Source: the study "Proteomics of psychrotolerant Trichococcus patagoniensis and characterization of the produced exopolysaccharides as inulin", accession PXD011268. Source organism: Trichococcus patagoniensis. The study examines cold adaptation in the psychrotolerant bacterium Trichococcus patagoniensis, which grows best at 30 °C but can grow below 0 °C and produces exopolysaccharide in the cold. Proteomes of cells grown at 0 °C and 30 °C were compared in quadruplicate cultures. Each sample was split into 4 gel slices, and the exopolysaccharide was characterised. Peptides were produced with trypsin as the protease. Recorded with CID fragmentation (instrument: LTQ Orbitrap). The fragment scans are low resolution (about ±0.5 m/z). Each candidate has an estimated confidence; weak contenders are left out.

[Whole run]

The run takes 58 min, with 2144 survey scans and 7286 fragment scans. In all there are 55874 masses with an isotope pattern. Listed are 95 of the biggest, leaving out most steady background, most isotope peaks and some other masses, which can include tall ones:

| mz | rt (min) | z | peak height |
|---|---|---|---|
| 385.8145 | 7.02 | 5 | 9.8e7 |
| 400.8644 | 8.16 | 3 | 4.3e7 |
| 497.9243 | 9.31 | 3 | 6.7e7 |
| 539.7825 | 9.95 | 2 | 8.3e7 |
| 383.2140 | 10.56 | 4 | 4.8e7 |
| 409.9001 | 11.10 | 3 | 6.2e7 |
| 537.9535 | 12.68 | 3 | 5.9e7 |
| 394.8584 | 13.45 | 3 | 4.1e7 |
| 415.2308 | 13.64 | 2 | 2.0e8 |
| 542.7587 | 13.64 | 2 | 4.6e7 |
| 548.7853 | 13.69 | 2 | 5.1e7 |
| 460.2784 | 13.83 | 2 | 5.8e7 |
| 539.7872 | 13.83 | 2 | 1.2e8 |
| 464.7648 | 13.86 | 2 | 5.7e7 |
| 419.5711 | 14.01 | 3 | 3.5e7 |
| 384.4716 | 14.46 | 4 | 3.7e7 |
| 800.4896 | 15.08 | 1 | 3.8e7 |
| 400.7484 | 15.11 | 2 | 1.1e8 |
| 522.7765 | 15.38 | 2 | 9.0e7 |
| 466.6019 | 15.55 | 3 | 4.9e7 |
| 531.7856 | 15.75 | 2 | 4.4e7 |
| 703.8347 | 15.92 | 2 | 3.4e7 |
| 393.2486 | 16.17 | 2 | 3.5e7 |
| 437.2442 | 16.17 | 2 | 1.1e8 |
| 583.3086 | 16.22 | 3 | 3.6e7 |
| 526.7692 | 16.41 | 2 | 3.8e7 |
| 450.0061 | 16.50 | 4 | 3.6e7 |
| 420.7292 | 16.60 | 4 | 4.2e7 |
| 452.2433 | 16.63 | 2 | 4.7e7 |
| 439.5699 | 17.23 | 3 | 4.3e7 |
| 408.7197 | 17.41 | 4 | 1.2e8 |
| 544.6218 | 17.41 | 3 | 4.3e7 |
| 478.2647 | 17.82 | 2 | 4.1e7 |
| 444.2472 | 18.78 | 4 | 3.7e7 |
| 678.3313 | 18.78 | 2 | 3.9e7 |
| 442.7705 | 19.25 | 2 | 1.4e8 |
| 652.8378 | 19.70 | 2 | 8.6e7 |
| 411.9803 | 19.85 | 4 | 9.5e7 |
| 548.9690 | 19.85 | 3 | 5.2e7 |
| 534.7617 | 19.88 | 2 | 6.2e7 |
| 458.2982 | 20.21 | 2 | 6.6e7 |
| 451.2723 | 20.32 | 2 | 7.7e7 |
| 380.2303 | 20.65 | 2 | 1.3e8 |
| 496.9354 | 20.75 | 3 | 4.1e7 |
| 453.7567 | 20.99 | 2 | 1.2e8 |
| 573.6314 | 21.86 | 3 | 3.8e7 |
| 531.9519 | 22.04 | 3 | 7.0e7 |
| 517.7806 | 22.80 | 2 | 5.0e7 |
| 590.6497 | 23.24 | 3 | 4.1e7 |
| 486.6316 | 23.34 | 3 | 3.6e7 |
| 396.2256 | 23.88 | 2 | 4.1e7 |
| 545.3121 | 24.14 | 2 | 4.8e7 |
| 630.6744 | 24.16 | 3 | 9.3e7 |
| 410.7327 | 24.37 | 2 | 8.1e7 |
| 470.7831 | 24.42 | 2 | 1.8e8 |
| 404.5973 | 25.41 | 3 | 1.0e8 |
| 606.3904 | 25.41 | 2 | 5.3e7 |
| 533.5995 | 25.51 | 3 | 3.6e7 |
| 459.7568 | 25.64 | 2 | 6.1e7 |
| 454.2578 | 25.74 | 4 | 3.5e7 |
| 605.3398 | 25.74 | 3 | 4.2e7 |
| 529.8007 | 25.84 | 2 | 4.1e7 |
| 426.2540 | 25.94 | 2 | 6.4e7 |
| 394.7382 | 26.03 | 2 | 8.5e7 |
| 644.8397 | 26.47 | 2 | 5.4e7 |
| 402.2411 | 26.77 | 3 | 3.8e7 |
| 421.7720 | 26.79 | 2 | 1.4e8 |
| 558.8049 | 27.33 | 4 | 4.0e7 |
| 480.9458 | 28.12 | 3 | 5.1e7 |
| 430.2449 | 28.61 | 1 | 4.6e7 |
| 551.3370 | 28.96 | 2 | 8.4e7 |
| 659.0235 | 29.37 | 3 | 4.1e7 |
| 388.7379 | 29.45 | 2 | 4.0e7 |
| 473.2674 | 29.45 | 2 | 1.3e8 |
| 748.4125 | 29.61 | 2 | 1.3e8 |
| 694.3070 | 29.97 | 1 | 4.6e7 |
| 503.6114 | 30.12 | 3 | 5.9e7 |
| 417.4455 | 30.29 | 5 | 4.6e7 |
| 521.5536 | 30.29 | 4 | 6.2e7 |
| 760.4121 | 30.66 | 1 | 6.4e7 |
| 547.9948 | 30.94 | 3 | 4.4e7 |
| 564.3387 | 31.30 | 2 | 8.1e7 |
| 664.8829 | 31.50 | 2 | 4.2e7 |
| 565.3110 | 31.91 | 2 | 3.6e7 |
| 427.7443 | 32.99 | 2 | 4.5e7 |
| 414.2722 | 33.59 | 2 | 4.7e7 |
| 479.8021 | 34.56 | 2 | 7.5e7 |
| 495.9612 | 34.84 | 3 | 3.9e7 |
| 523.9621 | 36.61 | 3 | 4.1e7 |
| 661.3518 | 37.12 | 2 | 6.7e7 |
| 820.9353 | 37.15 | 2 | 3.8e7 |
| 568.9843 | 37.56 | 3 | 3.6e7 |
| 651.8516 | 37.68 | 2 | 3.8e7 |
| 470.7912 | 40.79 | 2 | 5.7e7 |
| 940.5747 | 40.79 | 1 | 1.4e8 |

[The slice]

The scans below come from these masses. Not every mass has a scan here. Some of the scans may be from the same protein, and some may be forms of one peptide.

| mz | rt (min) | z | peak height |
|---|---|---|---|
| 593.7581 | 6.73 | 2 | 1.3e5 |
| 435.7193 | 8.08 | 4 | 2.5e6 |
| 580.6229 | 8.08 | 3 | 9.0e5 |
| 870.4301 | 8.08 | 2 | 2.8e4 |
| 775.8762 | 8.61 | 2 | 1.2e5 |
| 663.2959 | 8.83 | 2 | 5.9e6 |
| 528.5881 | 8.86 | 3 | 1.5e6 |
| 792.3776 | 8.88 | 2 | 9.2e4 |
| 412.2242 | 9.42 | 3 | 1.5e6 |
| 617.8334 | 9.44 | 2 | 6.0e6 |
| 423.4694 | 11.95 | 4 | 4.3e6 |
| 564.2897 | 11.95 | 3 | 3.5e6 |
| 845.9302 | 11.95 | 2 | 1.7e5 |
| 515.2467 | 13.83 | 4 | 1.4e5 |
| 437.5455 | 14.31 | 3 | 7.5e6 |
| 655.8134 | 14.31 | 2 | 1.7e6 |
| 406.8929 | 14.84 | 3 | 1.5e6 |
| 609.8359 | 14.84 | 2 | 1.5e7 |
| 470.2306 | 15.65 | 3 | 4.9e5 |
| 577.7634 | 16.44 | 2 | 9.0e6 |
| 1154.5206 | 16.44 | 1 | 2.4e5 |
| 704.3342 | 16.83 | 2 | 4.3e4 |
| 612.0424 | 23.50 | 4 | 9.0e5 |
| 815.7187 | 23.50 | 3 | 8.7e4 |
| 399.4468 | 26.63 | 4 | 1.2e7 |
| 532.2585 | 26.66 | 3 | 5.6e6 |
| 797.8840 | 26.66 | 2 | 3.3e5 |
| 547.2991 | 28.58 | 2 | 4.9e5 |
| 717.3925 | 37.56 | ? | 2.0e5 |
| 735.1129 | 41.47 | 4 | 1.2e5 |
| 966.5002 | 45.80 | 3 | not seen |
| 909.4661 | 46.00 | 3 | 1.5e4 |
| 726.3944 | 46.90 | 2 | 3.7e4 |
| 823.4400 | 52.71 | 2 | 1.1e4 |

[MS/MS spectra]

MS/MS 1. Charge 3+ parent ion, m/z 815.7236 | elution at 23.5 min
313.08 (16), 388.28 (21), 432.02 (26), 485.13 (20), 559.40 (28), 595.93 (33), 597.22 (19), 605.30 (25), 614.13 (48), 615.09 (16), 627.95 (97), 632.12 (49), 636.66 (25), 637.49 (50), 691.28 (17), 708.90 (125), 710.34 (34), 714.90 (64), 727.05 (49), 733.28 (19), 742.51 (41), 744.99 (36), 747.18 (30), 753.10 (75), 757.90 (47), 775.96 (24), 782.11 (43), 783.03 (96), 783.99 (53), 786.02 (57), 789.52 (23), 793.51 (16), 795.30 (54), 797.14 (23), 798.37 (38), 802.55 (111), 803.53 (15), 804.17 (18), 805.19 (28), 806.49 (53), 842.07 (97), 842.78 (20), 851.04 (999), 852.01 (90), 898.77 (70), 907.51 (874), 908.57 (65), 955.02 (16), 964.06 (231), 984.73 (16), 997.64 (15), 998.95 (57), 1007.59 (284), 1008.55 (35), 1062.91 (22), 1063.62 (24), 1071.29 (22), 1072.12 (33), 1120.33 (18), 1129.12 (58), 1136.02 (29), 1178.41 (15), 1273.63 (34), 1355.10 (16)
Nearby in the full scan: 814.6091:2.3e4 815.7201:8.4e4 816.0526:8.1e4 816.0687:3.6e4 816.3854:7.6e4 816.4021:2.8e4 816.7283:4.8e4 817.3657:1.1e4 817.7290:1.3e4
Peak identities: 388.28 [y3] | 432.02 [b4] | 559.40 [y10 2+] | 627.95 [y11 2+] | 632.12 [b6] | 708.90 [y19-H2O 3+] | 742.51 [y13 2+] | 802.55 [b8] | 803.53 [b8 iso1] | 842.07 [y15-H2O 2+] | 851.04 [y15 2+] | 907.51 [y16 2+] | 964.06 [y17 2+] | 1007.59 [y18 2+] | 1129.12 [y20 2+] | 1136.02 [b21 2+]
Proposed peptides:
1) TSDQSIIGC[Carbamidomethyl]NDHTLVTEADGRR | 0.99
Source protein: Nucleoside triphosphate/diphosphate phosphatase (C8U37_102170, A0A2T5IQF6)

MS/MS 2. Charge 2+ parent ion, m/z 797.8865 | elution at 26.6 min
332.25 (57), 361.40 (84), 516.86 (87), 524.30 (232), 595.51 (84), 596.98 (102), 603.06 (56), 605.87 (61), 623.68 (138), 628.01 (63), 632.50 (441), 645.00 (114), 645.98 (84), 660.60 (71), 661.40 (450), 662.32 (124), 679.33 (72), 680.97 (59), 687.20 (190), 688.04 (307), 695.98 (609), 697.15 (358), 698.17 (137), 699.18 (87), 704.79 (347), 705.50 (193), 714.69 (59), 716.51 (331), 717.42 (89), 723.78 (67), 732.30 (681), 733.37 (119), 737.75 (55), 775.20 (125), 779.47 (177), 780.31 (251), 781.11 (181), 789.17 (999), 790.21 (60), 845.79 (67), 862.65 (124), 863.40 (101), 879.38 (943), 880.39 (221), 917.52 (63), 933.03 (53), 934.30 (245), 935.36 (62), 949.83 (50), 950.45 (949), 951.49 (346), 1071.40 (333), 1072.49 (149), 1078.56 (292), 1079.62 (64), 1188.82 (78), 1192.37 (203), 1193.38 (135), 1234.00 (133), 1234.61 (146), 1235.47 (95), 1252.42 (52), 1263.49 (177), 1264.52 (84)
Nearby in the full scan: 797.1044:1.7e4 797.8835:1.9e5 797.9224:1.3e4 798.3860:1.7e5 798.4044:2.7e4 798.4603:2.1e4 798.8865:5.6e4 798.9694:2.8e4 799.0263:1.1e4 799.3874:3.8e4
Peak identities: 332.25 [b3] | 361.40 [y2] | 524.30 [y3] | 596.98 [y9 2+] | 632.50 [y10 2+] | 661.40 [y4] | 662.32 [y4 iso1] | 695.98 [b12 2+] | 716.51 [b7] | 717.42 [b7 iso1] | 732.30 [y5] | 733.37 [y5 iso1] | 789.17 [parent-H2O 2+] | 863.40 [b8] | 879.38 [y6] | 880.39 [y6 iso1] | 917.52 [b9-NH3] | 934.30 [b9] | 935.36 [b9 iso1] | 950.45 [y7] | 951.49 [y7 iso1] | 1071.40 [b10] | 1072.49 [b10 iso1] | 1078.56 [y8] | 1079.62 [y8 iso1] | 1192.37 [y9] | 1193.38 [y9 iso1] | 1234.61 [b11] | 1235.47 [b11 iso1] | 1263.49 [y10] | 1264.52 [y10 iso1]
Proposed peptides:
1) MAEANKAFAHYRW | 0.99
Source protein: Small ribosomal subunit protein uS7 (rpsG, A0A2T5IPA7)

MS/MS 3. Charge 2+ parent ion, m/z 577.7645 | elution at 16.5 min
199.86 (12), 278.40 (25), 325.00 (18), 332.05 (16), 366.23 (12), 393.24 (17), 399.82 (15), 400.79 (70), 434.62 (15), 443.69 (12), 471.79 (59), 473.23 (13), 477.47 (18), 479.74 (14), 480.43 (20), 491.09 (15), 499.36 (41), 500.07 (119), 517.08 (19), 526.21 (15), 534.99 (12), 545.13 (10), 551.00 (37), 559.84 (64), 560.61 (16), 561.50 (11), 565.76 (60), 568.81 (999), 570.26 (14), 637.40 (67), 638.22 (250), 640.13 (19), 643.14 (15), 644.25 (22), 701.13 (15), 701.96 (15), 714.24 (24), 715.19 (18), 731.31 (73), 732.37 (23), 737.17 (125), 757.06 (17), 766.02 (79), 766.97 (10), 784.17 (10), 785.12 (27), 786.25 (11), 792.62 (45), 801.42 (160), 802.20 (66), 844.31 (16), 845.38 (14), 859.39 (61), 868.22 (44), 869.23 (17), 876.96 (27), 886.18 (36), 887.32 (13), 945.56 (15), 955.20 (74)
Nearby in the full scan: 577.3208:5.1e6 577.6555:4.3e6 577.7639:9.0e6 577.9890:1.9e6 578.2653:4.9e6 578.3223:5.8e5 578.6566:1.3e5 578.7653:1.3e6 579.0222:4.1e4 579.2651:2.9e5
Peak identities: 400.79 [b4-NH3] | 500.07 [b5-NH3] | 551.00 [y5] | 568.81 [parent-H2O 2+] | 638.22 [y6] | 737.17 [y7] | 859.39 [b9-H2O] | 868.22 [y8] | 869.23 [y8 iso1] | 955.20 [y9]
Proposed peptides:
1) QASMVSASDMK | 0.99
Source protein: Large ribosomal subunit protein bL35 (rpmI, A0A2T5IR04)

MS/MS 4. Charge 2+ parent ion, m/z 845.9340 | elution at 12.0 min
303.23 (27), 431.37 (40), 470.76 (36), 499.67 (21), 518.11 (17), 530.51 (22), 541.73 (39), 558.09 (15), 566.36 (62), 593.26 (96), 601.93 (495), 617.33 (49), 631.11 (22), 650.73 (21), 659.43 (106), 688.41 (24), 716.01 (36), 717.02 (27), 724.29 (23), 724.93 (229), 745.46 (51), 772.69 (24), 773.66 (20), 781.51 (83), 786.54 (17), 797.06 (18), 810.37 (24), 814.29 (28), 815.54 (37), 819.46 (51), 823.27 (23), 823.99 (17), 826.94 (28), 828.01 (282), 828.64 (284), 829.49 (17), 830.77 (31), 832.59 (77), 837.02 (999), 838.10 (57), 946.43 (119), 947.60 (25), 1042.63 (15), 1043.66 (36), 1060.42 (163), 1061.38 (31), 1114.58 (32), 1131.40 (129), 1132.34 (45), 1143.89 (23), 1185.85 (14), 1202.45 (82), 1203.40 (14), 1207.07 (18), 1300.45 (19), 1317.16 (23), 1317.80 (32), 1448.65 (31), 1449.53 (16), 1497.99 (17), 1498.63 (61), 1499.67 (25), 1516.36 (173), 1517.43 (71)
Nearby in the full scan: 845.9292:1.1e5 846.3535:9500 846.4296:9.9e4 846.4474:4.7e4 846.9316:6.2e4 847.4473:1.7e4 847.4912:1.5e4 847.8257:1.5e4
Peak identities: 303.23 [y2] | 431.37 [y3] | 566.36 [y11 2+] | 593.26 [y12-H2O 2+ or y12-NH3 2+] | 601.93 [y12 2+] | 617.33 [y5] | 631.11 [b6] | 659.43 [y13 2+] | 688.41 [y6] | 724.93 [y14 2+] | 745.46 [y7] | 781.51 [y15 2+] | 814.29 [y8-H2O] | 815.54 [y8-NH3] | 832.59 [y8] | 837.02 [parent-H2O 2+] | 946.43 [y9 or b9] | 1060.42 [y10] | 1061.38 [y10 iso1] | 1114.58 [y11-NH3] | 1131.40 [y11] | 1132.34 [y11 iso1] | 1202.45 [y12] | 1203.40 [y12 iso1] | 1317.80 [y13] | 1448.65 [y14] | 1449.53 [y14 iso1] | 1498.63 [b15-H2O]
Proposed peptides:
1) EIMDAANNSGASVKKR | 0.99
Source protein: Small ribosomal subunit protein uS7 (rpsG, A0A2T5IPA7)

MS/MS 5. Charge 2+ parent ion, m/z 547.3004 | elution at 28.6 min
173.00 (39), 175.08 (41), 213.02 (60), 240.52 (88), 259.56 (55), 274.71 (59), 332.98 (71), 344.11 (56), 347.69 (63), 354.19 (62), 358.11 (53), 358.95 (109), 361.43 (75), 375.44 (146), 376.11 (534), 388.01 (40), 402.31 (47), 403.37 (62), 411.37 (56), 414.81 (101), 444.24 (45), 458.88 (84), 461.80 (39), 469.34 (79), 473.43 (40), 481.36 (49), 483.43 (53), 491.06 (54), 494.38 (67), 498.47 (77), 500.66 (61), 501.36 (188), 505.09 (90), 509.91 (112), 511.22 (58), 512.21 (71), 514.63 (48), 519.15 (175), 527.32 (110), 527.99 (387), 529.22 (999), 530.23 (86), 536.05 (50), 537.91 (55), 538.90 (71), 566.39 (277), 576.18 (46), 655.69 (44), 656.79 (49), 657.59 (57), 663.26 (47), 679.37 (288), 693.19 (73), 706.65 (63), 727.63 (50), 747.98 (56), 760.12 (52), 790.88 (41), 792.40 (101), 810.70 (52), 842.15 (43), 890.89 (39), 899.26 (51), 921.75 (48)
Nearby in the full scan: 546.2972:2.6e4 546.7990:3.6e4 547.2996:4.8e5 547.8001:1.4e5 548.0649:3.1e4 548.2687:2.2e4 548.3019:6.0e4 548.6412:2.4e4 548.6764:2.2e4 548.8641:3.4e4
Peak identities: 173.00 [b2] | 175.08 [y1] | 403.37 [y3] | 527.99 [b5] | 566.39 [y4] | 679.37 [y5] | 792.40 [y6]
Proposed peptides:
1) TAELIYEVR | 0.98
Source protein: 4-hydroxy-tetrahydrodipicolinate reductase (dapB, A0A2T5ILL8)

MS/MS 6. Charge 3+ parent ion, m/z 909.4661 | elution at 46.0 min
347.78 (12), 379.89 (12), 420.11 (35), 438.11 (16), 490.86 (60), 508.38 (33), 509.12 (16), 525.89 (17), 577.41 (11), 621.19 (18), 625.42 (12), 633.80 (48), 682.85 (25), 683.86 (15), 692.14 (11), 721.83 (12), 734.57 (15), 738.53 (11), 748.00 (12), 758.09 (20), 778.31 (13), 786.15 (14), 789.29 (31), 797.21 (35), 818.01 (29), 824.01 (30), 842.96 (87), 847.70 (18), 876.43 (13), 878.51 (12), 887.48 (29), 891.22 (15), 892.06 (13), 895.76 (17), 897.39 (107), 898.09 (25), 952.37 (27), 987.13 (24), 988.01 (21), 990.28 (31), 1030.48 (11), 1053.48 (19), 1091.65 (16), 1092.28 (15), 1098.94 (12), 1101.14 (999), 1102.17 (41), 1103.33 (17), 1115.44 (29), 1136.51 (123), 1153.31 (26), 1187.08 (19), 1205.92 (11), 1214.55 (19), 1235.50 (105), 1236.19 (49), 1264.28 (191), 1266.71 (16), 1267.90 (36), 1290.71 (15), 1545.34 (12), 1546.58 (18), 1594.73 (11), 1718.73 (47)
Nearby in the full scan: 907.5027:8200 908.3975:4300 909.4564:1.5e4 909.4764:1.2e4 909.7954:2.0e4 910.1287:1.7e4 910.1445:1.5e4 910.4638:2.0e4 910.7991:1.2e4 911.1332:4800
Peak identities: 633.80 [b13-H2O 2+] | 758.09 [y19 3+] | 789.29 [y6] | 797.21 [b16-H2O 2+] | 824.01 [y21 3+] | 842.96 [y22 3+] | 952.37 [y7] | 990.28 [b11-H2O] | 1101.14 [y18 2+] | 1115.44 [y8] | 1136.51 [y19 2+] | 1235.50 [y21 2+] | 1264.28 [y22 2+] | 1718.73 [y13]
Proposed peptides:
1) QAGPTAPSQGLYLVEVYYDEEKLR | 0.99
Source protein: tRNA pseudouridine synthase A (truA, A0A2T5IHE4)

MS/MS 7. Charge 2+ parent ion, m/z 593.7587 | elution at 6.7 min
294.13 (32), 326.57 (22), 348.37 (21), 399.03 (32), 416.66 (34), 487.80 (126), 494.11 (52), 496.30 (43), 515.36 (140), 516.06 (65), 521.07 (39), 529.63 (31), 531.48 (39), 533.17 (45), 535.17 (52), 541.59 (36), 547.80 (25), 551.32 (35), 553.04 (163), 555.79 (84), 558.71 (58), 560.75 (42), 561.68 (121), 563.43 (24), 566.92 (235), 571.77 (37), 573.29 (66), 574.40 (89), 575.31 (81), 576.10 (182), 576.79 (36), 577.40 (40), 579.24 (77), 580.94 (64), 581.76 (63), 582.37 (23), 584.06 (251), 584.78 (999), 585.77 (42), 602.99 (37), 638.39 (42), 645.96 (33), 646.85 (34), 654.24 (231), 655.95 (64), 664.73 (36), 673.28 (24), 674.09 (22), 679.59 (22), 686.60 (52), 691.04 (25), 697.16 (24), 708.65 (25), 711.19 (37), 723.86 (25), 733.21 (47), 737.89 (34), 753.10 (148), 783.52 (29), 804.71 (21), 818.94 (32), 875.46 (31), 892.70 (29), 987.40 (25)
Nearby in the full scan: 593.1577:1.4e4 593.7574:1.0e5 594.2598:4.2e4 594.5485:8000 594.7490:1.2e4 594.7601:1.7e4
Peak identities: 294.13 [y2] | 516.06 [b5-NH3] | 533.17 [b5] | 566.92 [y5] | 584.78 [parent-H2O 2+] | 654.24 [y6] | 691.04 [b7] | 753.10 [y7] | 987.40 [y9]
Proposed peptides:
1) QASM[Oxidation]VSASDM[Oxidation]K | 0.99
Source protein: Large ribosomal subunit protein bL35 (rpmI, A0A2T5IR04)

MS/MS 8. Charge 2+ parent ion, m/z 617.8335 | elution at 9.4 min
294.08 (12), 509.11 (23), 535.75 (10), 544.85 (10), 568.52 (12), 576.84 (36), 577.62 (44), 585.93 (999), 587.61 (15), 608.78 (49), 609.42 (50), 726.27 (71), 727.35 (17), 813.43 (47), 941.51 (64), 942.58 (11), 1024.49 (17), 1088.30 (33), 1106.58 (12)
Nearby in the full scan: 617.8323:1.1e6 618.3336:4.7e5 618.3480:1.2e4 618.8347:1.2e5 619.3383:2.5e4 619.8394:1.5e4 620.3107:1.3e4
Peak identities: 294.08 [y2] | 509.11 [y4] | 608.78 [parent-H2O 2+] | 726.27 [b6] | 727.35 [b6 iso1] | 813.43 [b7] | 941.51 [b8] | 942.58 [b8 iso1] | 1088.30 [b9]
Proposed peptides:
1) RISQQLSQM[Oxidation]K | 0.90
Source protein: Large ribosomal subunit protein bL35 (rpmI, A0A2T5IR04)

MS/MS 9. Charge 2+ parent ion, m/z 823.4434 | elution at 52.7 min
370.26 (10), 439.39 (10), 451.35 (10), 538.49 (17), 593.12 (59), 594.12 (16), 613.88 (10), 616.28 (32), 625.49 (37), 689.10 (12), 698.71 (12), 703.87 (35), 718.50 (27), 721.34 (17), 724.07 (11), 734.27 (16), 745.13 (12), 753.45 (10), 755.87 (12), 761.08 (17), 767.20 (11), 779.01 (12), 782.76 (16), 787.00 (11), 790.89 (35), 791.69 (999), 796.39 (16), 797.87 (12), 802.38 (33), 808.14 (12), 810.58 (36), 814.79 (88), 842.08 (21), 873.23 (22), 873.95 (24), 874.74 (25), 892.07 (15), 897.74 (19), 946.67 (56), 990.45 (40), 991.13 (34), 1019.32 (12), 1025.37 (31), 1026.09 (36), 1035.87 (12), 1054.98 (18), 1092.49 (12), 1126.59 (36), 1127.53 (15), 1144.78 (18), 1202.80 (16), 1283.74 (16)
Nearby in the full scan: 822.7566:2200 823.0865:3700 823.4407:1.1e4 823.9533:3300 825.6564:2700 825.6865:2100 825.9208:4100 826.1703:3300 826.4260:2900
Peak identities: -
Proposed peptides: not identified

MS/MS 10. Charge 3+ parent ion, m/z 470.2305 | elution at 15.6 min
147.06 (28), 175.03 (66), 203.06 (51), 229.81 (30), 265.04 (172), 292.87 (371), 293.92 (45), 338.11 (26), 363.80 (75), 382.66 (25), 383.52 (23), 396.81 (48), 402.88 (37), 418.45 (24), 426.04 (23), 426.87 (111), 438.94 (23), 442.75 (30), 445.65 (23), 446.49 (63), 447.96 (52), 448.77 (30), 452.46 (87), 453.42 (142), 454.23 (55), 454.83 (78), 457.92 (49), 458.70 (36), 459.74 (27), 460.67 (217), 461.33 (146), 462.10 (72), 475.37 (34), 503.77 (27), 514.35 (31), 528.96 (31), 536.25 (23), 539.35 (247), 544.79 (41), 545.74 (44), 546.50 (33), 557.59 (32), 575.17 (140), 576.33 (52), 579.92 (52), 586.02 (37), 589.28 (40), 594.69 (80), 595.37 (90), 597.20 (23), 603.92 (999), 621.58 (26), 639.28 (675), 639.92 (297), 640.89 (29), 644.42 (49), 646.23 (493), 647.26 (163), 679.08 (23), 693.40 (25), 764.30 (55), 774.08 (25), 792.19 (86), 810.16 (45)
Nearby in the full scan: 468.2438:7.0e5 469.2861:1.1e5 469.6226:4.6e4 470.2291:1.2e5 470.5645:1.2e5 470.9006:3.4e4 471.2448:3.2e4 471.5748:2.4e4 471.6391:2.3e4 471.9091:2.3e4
Relative to scan 2, the neutral mass is about 186.09 Da lighter. Moved by the same mass, divided by the ion's charge: that scan's y3 to 338.11 (y2 here), y4 to 475.37 (y3 here), y6 to 693.40 (y5 here), y7 to 764.30 (y6 here), y9 2+ to 503.77 (y8 2+ here).
Peak identities: 203.06 [b2] | 338.11 [y2] | 426.87 [y11 3+] | 475.37 [y3] | 503.77 [y8 2+] | 539.35 [y9 2+] | 603.92 [y10 2+] | 639.28 [y11 2+] | 693.40 [y5] | 764.30 [y6]
Proposed peptides:
1) MAEANKAFAHYR | 0.99
Source protein: Small ribosomal subunit protein uS7 (rpsG, A0A2T5IPA7)

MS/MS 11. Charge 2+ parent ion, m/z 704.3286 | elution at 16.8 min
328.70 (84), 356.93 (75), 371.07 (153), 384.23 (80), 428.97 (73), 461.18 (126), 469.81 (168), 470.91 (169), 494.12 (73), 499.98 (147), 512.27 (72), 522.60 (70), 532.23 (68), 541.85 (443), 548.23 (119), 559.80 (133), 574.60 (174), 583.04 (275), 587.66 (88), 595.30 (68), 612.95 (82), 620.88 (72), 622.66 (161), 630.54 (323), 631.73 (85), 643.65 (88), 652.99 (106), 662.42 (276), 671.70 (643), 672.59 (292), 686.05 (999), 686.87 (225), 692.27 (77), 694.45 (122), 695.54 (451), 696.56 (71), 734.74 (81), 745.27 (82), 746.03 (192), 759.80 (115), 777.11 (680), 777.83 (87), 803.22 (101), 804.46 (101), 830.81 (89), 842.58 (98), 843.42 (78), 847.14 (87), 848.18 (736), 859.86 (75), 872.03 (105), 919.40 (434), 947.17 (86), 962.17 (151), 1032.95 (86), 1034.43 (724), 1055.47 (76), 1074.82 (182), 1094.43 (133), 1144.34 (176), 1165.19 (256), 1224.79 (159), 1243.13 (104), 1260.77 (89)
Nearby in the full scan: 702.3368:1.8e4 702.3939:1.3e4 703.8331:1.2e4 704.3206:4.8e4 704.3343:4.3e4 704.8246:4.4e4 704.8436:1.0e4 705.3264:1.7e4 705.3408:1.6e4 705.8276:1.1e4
Compared with scan 4, this peptide measures about 283.21 Da lighter. Shifted by that mass: scan 4's y10 to 777.11 (y8 here), y11 to 848.18 (y9 here), y12 to 919.40 (y10 here), y13 to 1034.43 (y11 here), y14 to 1165.19 (y12 here).
Peak identities: 356.93 [b3-NH3] | 461.18 [y5] | 470.91 [b4-H2O] | 532.23 [a5] | 541.85 [b5-H2O] | 548.23 [y6] | 559.80 [b5] | 583.04 [y12 2+] | 612.95 [b6-H2O] | 695.54 [parent-H2O 2+] | 746.03 [b7] | 777.11 [y8] | 848.18 [y9] | 919.40 [y10] | 947.17 [b9] | 1034.43 [y11] | 1144.34 [b12-H2O] | 1165.19 [y12]
Proposed peptides:
1) EIMDAAN[Deamidated]NSGASVK | 0.85
2) EIMDAANN[Deamidated]SGASVK | 0.15
Source protein: Small ribosomal subunit protein uS7 (rpsG, A0A2T5IPA7)

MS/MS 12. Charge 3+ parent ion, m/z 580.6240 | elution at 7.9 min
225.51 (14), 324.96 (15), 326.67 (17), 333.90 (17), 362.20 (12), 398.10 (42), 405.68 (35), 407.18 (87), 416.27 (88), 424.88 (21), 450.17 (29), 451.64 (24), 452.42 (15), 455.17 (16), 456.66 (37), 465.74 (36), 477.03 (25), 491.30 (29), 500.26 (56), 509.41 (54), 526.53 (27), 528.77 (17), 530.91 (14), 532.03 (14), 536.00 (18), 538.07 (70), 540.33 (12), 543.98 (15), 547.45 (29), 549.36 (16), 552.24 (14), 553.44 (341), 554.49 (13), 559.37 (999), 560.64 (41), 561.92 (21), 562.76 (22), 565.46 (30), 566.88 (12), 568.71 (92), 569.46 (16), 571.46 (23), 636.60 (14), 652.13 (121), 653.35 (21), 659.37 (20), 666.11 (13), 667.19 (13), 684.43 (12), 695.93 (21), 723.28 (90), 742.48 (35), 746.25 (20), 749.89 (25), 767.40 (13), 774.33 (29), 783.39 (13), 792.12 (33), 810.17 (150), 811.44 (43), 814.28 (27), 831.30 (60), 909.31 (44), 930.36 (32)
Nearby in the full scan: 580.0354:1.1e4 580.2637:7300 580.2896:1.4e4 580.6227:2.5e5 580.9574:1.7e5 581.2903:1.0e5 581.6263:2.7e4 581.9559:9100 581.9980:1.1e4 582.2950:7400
Peak identities: 398.10 [b3] | 407.18 [b7-H2O 2+] | 416.27 [b7 2+] | 450.17 [y3] | 456.66 [b8-H2O 2+] | 465.74 [b8 2+] | 652.13 [y5] | 723.28 [y6] | 749.89 [y13 2+] | 810.17 [y7] | 814.28 [b7-NH3] | 831.30 [b7] | 909.31 [y8] | 930.36 [b8]
Proposed peptides:
1) QLRQASM[Oxidation]VSASDM[Oxidation]KR | 0.99
Source protein: Large ribosomal subunit protein bL35 (rpmI, A0A2T5IR04)

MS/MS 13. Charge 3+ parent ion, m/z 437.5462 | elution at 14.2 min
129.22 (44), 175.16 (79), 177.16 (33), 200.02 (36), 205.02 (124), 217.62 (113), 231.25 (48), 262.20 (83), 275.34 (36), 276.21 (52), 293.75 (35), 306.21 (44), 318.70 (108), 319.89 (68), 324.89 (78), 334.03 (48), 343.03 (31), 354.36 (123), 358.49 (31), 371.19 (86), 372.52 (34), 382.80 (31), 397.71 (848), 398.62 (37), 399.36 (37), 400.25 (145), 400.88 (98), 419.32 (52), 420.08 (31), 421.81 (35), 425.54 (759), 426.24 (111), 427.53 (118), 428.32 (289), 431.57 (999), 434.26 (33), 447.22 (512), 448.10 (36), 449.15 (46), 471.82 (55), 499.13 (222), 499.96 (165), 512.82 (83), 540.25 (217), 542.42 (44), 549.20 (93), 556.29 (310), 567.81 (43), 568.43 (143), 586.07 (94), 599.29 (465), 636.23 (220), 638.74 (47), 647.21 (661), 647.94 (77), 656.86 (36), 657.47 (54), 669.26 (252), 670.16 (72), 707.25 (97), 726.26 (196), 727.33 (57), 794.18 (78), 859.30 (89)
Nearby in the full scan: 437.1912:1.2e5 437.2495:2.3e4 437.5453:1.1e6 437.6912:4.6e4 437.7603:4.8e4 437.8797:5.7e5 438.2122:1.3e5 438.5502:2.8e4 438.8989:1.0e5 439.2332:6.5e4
Peak identities: 175.16 [y1] | 200.02 [b2] | 217.62 [y3 2+] | 318.70 [y5 2+] | 354.36 [y6 2+] | 371.19 [y10 3+] | 397.71 [y7 2+] | 400.25 [b4-H2O] | 431.57 [parent-H2O 3+] | 434.26 [y3] | 447.22 [y8 2+] | 499.13 [b5-H2O] | 512.82 [y9 2+] | 549.20 [y4] | 556.29 [y10 2+] | 636.23 [y5] | 707.25 [y6] | 859.30 [b9-H2O]
Proposed peptides:
1) QASMVSASDMKR | 0.99
Source protein: Large ribosomal subunit protein bL35 (rpmI, A0A2T5IR04)

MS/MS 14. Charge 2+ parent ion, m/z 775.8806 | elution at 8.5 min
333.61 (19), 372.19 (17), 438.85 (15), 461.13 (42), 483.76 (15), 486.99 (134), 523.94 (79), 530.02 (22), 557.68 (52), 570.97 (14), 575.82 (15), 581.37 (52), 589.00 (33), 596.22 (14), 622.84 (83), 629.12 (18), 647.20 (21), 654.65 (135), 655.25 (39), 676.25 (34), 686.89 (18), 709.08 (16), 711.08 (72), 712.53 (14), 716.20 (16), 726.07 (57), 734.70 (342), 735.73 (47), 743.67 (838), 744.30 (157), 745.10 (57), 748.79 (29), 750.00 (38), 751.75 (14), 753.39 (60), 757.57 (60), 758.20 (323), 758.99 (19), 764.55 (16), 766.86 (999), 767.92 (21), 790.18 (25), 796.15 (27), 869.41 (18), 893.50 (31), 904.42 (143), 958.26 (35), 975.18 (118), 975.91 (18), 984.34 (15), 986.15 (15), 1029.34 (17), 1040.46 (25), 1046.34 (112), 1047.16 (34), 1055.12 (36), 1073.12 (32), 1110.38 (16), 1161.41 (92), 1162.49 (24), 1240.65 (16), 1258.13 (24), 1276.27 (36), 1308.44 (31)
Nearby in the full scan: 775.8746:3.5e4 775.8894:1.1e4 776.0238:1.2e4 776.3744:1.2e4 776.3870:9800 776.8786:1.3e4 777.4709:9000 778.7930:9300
Peak identities: 461.13 [y4] | 486.99 [b4-H2O] | 581.37 [y12 2+] | 647.20 [b6] | 654.65 [y13 2+] | 676.25 [y7] | 744.30 [b7-NH3] | 766.86 [parent-H2O 2+] | 790.18 [y8] | 904.42 [y9] | 958.26 [y10-NH3] | 975.18 [y10] | 1046.34 [y11] | 1047.16 [y11 iso1] | 1161.41 [y12] | 1162.49 [y12 iso1] | 1276.27 [b13] | 1308.44 [y13]
Proposed peptides:
1) EIM[Oxidation]DAANNSGASVKK | 0.99
Source protein: Small ribosomal subunit protein uS7 (rpsG, A0A2T5IPA7)

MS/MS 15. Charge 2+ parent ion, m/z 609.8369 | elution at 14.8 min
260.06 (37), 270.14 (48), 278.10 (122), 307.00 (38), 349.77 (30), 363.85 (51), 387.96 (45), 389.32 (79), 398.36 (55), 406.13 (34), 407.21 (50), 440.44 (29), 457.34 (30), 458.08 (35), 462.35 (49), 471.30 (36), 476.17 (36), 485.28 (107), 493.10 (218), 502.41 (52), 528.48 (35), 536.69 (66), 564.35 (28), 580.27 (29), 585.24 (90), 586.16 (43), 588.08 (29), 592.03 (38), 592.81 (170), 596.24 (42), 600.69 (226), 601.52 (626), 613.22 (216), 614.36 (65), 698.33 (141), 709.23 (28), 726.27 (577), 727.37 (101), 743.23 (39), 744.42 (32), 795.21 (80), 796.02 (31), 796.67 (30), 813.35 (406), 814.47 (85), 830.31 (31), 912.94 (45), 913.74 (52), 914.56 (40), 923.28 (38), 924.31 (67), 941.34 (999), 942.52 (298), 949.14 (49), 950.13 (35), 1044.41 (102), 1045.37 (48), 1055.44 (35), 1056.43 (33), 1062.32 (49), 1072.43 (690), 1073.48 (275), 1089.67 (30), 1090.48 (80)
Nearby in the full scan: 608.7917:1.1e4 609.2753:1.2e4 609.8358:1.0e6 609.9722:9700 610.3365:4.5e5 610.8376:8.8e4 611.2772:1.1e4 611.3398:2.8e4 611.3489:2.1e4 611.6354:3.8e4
Against scan 8, the neutral mass is about 15.99 Da lighter. Shared peaks include scan 8's b6, b7 and b8. Moved by the same mass: scan 8's b9 to 1072.43, y2 to 278.10, y4 to 493.10.
Peak identities: 260.06 [y2-H2O] | 270.14 [b2] | 278.10 [y2] | 406.13 [y3] | 476.17 [y4-NH3] | 485.28 [b4] | 493.10 [y4] | 585.24 [a5] | 596.24 [b5-NH3] | 600.69 [parent-H2O 2+] | 613.22 [b5] | 614.36 [b5 iso1] | 698.33 [a6] | 709.23 [b6-NH3] | 726.27 [b6] | 727.37 [b6 iso1] | 795.21 [b7-H2O] | 796.02 [b7-H2O iso1] | 813.35 [b7] | 814.47 [b7 iso1] | 924.31 [b8-NH3] | 941.34 [b8] | 942.52 [b8 iso1] | 1044.41 [y9-H2O or a9] | 1055.44 [b9-NH3] | 1072.43 [b9] | 1073.48 [b9 iso1]
Proposed peptides:
1) RISQQLSQMK | 0.99
Source protein: Large ribosomal subunit protein bL35 (rpmI, A0A2T5IR04)

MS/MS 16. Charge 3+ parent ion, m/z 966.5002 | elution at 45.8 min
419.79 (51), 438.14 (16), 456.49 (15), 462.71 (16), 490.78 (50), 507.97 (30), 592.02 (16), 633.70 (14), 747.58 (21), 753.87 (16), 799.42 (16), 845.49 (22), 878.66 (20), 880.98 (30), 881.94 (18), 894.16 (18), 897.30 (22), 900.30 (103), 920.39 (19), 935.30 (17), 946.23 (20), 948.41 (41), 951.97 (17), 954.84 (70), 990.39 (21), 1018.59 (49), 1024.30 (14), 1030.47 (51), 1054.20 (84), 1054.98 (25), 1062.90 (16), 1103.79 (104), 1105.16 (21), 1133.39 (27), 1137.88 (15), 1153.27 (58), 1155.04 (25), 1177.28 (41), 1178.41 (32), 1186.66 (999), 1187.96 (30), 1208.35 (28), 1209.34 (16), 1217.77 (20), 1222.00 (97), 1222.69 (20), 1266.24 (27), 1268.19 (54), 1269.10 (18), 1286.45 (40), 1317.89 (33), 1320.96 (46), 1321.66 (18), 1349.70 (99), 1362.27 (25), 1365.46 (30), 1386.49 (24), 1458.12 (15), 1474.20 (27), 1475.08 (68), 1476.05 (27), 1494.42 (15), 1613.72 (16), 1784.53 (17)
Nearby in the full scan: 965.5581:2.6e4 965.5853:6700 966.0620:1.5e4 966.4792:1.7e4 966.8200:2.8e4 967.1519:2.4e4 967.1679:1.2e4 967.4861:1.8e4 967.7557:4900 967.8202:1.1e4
Relative to scan 6, the neutral mass is about 171.10 Da heavier. Shifted by that mass, divided by the ion's charge: that scan's y8 to 1286.45 (y10 here), y18 2+ to 1186.66 (y20 2+ here), y19 2+ to 1222.00 (y21 2+ here), y22 2+ to 1349.70 (y24 2+ here), y22 3+ to 900.30 (y24 3+ here).
Peak identities: 845.49 [y7] | 900.30 [y24 3+] | 990.39 [b11-H2O] | 1030.47 [y17 2+] | 1186.66 [y20 2+] | 1222.00 [y21 2+] | 1286.45 [y10] | 1349.70 [y24 2+]
Proposed peptides:
1) QAGPTAPSQGLYLVEVYYDEEKLRNG | 0.90
Source protein: tRNA pseudouridine synthase A (truA, A0A2T5IHE4)

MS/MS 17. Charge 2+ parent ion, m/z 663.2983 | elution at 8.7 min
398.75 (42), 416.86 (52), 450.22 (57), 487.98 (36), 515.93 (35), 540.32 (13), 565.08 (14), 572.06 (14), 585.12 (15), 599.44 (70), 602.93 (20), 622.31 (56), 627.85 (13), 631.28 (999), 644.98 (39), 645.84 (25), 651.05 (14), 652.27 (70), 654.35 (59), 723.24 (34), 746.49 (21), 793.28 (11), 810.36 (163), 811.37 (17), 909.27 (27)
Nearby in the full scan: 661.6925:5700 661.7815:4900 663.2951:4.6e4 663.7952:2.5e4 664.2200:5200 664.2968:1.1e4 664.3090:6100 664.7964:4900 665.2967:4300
Against scan 12, this peptide measures about 414.27 Da lighter. Shared peaks include that scan's y3, y5, y6, y7 and y8. Moved by the same mass: scan 12's b7 to 416.86 (b4 here), b8 to 515.93 (b5 here).
Peak identities: 416.86 [b4] | 450.22 [y3] | 487.98 [a5] | 515.93 [b5] | 565.08 [y4] | 652.27 [y5] | 654.35 [parent-H2O 2+] | 723.24 [y6] | 810.36 [y7] | 811.37 [y7 iso1] | 909.27 [y8]
Proposed peptides:
1) [Gln->pyro-Glu]-QASM[Oxidation]VSASDM[Oxidation]KR | 0.99
Source protein: Large ribosomal subunit protein bL35 (rpmI, A0A2T5IR04)

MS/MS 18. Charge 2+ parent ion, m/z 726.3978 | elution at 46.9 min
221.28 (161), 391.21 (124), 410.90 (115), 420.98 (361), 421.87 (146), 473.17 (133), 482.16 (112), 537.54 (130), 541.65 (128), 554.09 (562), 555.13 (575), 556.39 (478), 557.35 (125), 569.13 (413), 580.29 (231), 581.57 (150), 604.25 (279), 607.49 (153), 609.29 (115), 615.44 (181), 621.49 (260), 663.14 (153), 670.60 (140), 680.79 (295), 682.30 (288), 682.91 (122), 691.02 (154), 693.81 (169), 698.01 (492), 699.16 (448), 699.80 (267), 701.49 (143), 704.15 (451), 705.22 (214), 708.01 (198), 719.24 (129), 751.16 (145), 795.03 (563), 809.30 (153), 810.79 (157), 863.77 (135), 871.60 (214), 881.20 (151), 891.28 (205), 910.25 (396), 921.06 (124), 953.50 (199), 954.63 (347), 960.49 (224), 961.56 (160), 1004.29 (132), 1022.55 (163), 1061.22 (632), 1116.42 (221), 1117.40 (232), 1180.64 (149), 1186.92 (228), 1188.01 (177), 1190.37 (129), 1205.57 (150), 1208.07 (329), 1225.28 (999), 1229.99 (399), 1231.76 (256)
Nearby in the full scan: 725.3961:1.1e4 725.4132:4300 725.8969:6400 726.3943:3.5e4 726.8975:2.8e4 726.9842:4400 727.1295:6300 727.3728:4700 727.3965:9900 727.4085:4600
Peak identities: 391.21 [y3] | 410.90 [b4-H2O] | 795.03 [y7] | 891.28 [b8] | 910.25 [y8] | 1004.29 [b9] | 1061.22 [b10] | 1190.37 [b11-H2O] | 1225.28 [y11]
Proposed peptides:
1) LIDSLDAYLGFPK | 0.95
Source protein: Manganese transport regulator (C8U37_1336, A0A2T5I825)

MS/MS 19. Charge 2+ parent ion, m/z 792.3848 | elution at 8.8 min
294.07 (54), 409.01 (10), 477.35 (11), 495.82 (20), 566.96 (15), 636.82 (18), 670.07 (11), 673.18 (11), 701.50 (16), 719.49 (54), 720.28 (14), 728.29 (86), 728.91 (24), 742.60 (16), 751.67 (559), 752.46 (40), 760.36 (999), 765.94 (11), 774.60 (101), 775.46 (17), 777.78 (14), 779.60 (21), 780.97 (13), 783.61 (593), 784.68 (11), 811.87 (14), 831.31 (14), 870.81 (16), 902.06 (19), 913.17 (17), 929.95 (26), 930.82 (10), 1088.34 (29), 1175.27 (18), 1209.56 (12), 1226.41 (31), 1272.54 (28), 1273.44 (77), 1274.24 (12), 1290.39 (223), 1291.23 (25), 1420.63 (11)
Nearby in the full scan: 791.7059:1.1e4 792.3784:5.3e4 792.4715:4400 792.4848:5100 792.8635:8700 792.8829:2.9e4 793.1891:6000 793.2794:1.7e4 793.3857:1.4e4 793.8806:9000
Peak identities: 294.07 [y2] | 409.01 [y3] | 495.82 [y4] | 728.29 [y13 2+] | 783.61 [parent-H2O 2+] | 1088.34 [b10] | 1272.54 [b12-H2O] | 1273.44 [b12-NH3] | 1290.39 [b12] | 1291.23 [b12 iso1]
Proposed peptides:
1) QLRQASM[Oxidation]VSASDM[Oxidation]K | 0.99
Source protein: Large ribosomal subunit protein bL35 (rpmI, A0A2T5IR04)

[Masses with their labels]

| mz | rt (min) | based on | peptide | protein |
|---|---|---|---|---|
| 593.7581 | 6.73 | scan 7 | QASM[Oxidation]VSASDM[Oxidation]K | rpmI |
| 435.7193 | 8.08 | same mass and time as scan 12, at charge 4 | QLRQASM[Oxidation]VSASDM[Oxidation]KR | rpmI |
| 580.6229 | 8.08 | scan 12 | QLRQASM[Oxidation]VSASDM[Oxidation]KR | rpmI |
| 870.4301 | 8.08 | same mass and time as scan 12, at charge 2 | QLRQASM[Oxidation]VSASDM[Oxidation]KR | rpmI |
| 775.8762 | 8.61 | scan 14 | EIM[Oxidation]DAANNSGASVKK | rpsG |
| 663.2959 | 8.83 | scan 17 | [Gln->pyro-Glu]-QASM[Oxidation]VSASDM[Oxidation]KR | rpmI |
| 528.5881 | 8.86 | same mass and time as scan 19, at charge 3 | QLRQASM[Oxidation]VSASDM[Oxidation]K | rpmI |
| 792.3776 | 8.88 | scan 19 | QLRQASM[Oxidation]VSASDM[Oxidation]K | rpmI |
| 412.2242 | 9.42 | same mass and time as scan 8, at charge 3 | RISQQLSQM[Oxidation]K | rpmI |
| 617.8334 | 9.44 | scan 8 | RISQQLSQM[Oxidation]K | rpmI |
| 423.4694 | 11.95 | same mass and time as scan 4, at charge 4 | EIMDAANNSGASVKKR | rpsG |
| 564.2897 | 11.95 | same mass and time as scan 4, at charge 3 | EIMDAANNSGASVKKR | rpsG |
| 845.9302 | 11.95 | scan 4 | EIMDAANNSGASVKKR | rpsG |
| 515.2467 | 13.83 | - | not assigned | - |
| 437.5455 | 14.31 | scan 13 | QASMVSASDMKR | rpmI |
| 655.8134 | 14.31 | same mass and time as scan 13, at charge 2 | QASMVSASDMKR | rpmI |
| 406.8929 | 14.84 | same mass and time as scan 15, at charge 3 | RISQQLSQMK | rpmI |
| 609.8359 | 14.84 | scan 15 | RISQQLSQMK | rpmI |
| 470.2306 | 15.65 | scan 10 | MAEANKAFAHYR | rpsG |
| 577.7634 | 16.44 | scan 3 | QASMVSASDMK | rpmI |
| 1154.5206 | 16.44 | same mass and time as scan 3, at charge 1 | QASMVSASDMK | rpmI |
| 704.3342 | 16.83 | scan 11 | EIMDAAN[Deamidated]NSGASVK (site uncertain) | rpsG |
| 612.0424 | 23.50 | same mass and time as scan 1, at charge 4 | TSDQSIIGC[Carbamidomethyl]NDHTLVTEADGRR | Nucleoside triphosphate/diphosphate phosphatase (A0A2T5IQF6) |
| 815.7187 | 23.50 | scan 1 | TSDQSIIGC[Carbamidomethyl]NDHTLVTEADGRR | Nucleoside triphosphate/diphosphate phosphatase (A0A2T5IQF6) |
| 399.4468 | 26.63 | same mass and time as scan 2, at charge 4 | MAEANKAFAHYRW | rpsG |
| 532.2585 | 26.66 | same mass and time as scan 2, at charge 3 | MAEANKAFAHYRW | rpsG |
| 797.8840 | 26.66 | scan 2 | MAEANKAFAHYRW | rpsG |
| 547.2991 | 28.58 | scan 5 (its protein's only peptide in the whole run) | TAELIYEVR | dapB (rests on one peptide) |
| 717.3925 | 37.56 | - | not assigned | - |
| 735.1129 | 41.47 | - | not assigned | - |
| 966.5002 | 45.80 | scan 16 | QAGPTAPSQGLYLVEVYYDEEKLRNG | truA |
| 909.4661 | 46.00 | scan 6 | QAGPTAPSQGLYLVEVYYDEEKLR | truA |
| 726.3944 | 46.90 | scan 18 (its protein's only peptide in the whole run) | LIDSLDAYLGFPK | Manganese transport regulator (A0A2T5I825) (rests on one peptide) |
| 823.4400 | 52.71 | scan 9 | not assigned | - |

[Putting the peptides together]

- Scans 2, 4, 10, 11 and 14: 5 peptides of Small ribosomal subunit protein uS7 (rpsG, A0A2T5IPA7). These scans cover residues 123-138 and 144-156 of its 156 residues.
- Scans 3, 7, 8, 12, 13, 15, 17 and 19: 5 peptides of Large ribosomal subunit protein bL35 (rpmI, A0A2T5IR04). These scans cover residues 43-66 of its 66 residues.
- Scans 6 and 16: 2 peptides of tRNA pseudouridine synthase A (truA, A0A2T5IHE4). These scans cover residues 232-257 of its 257 residues.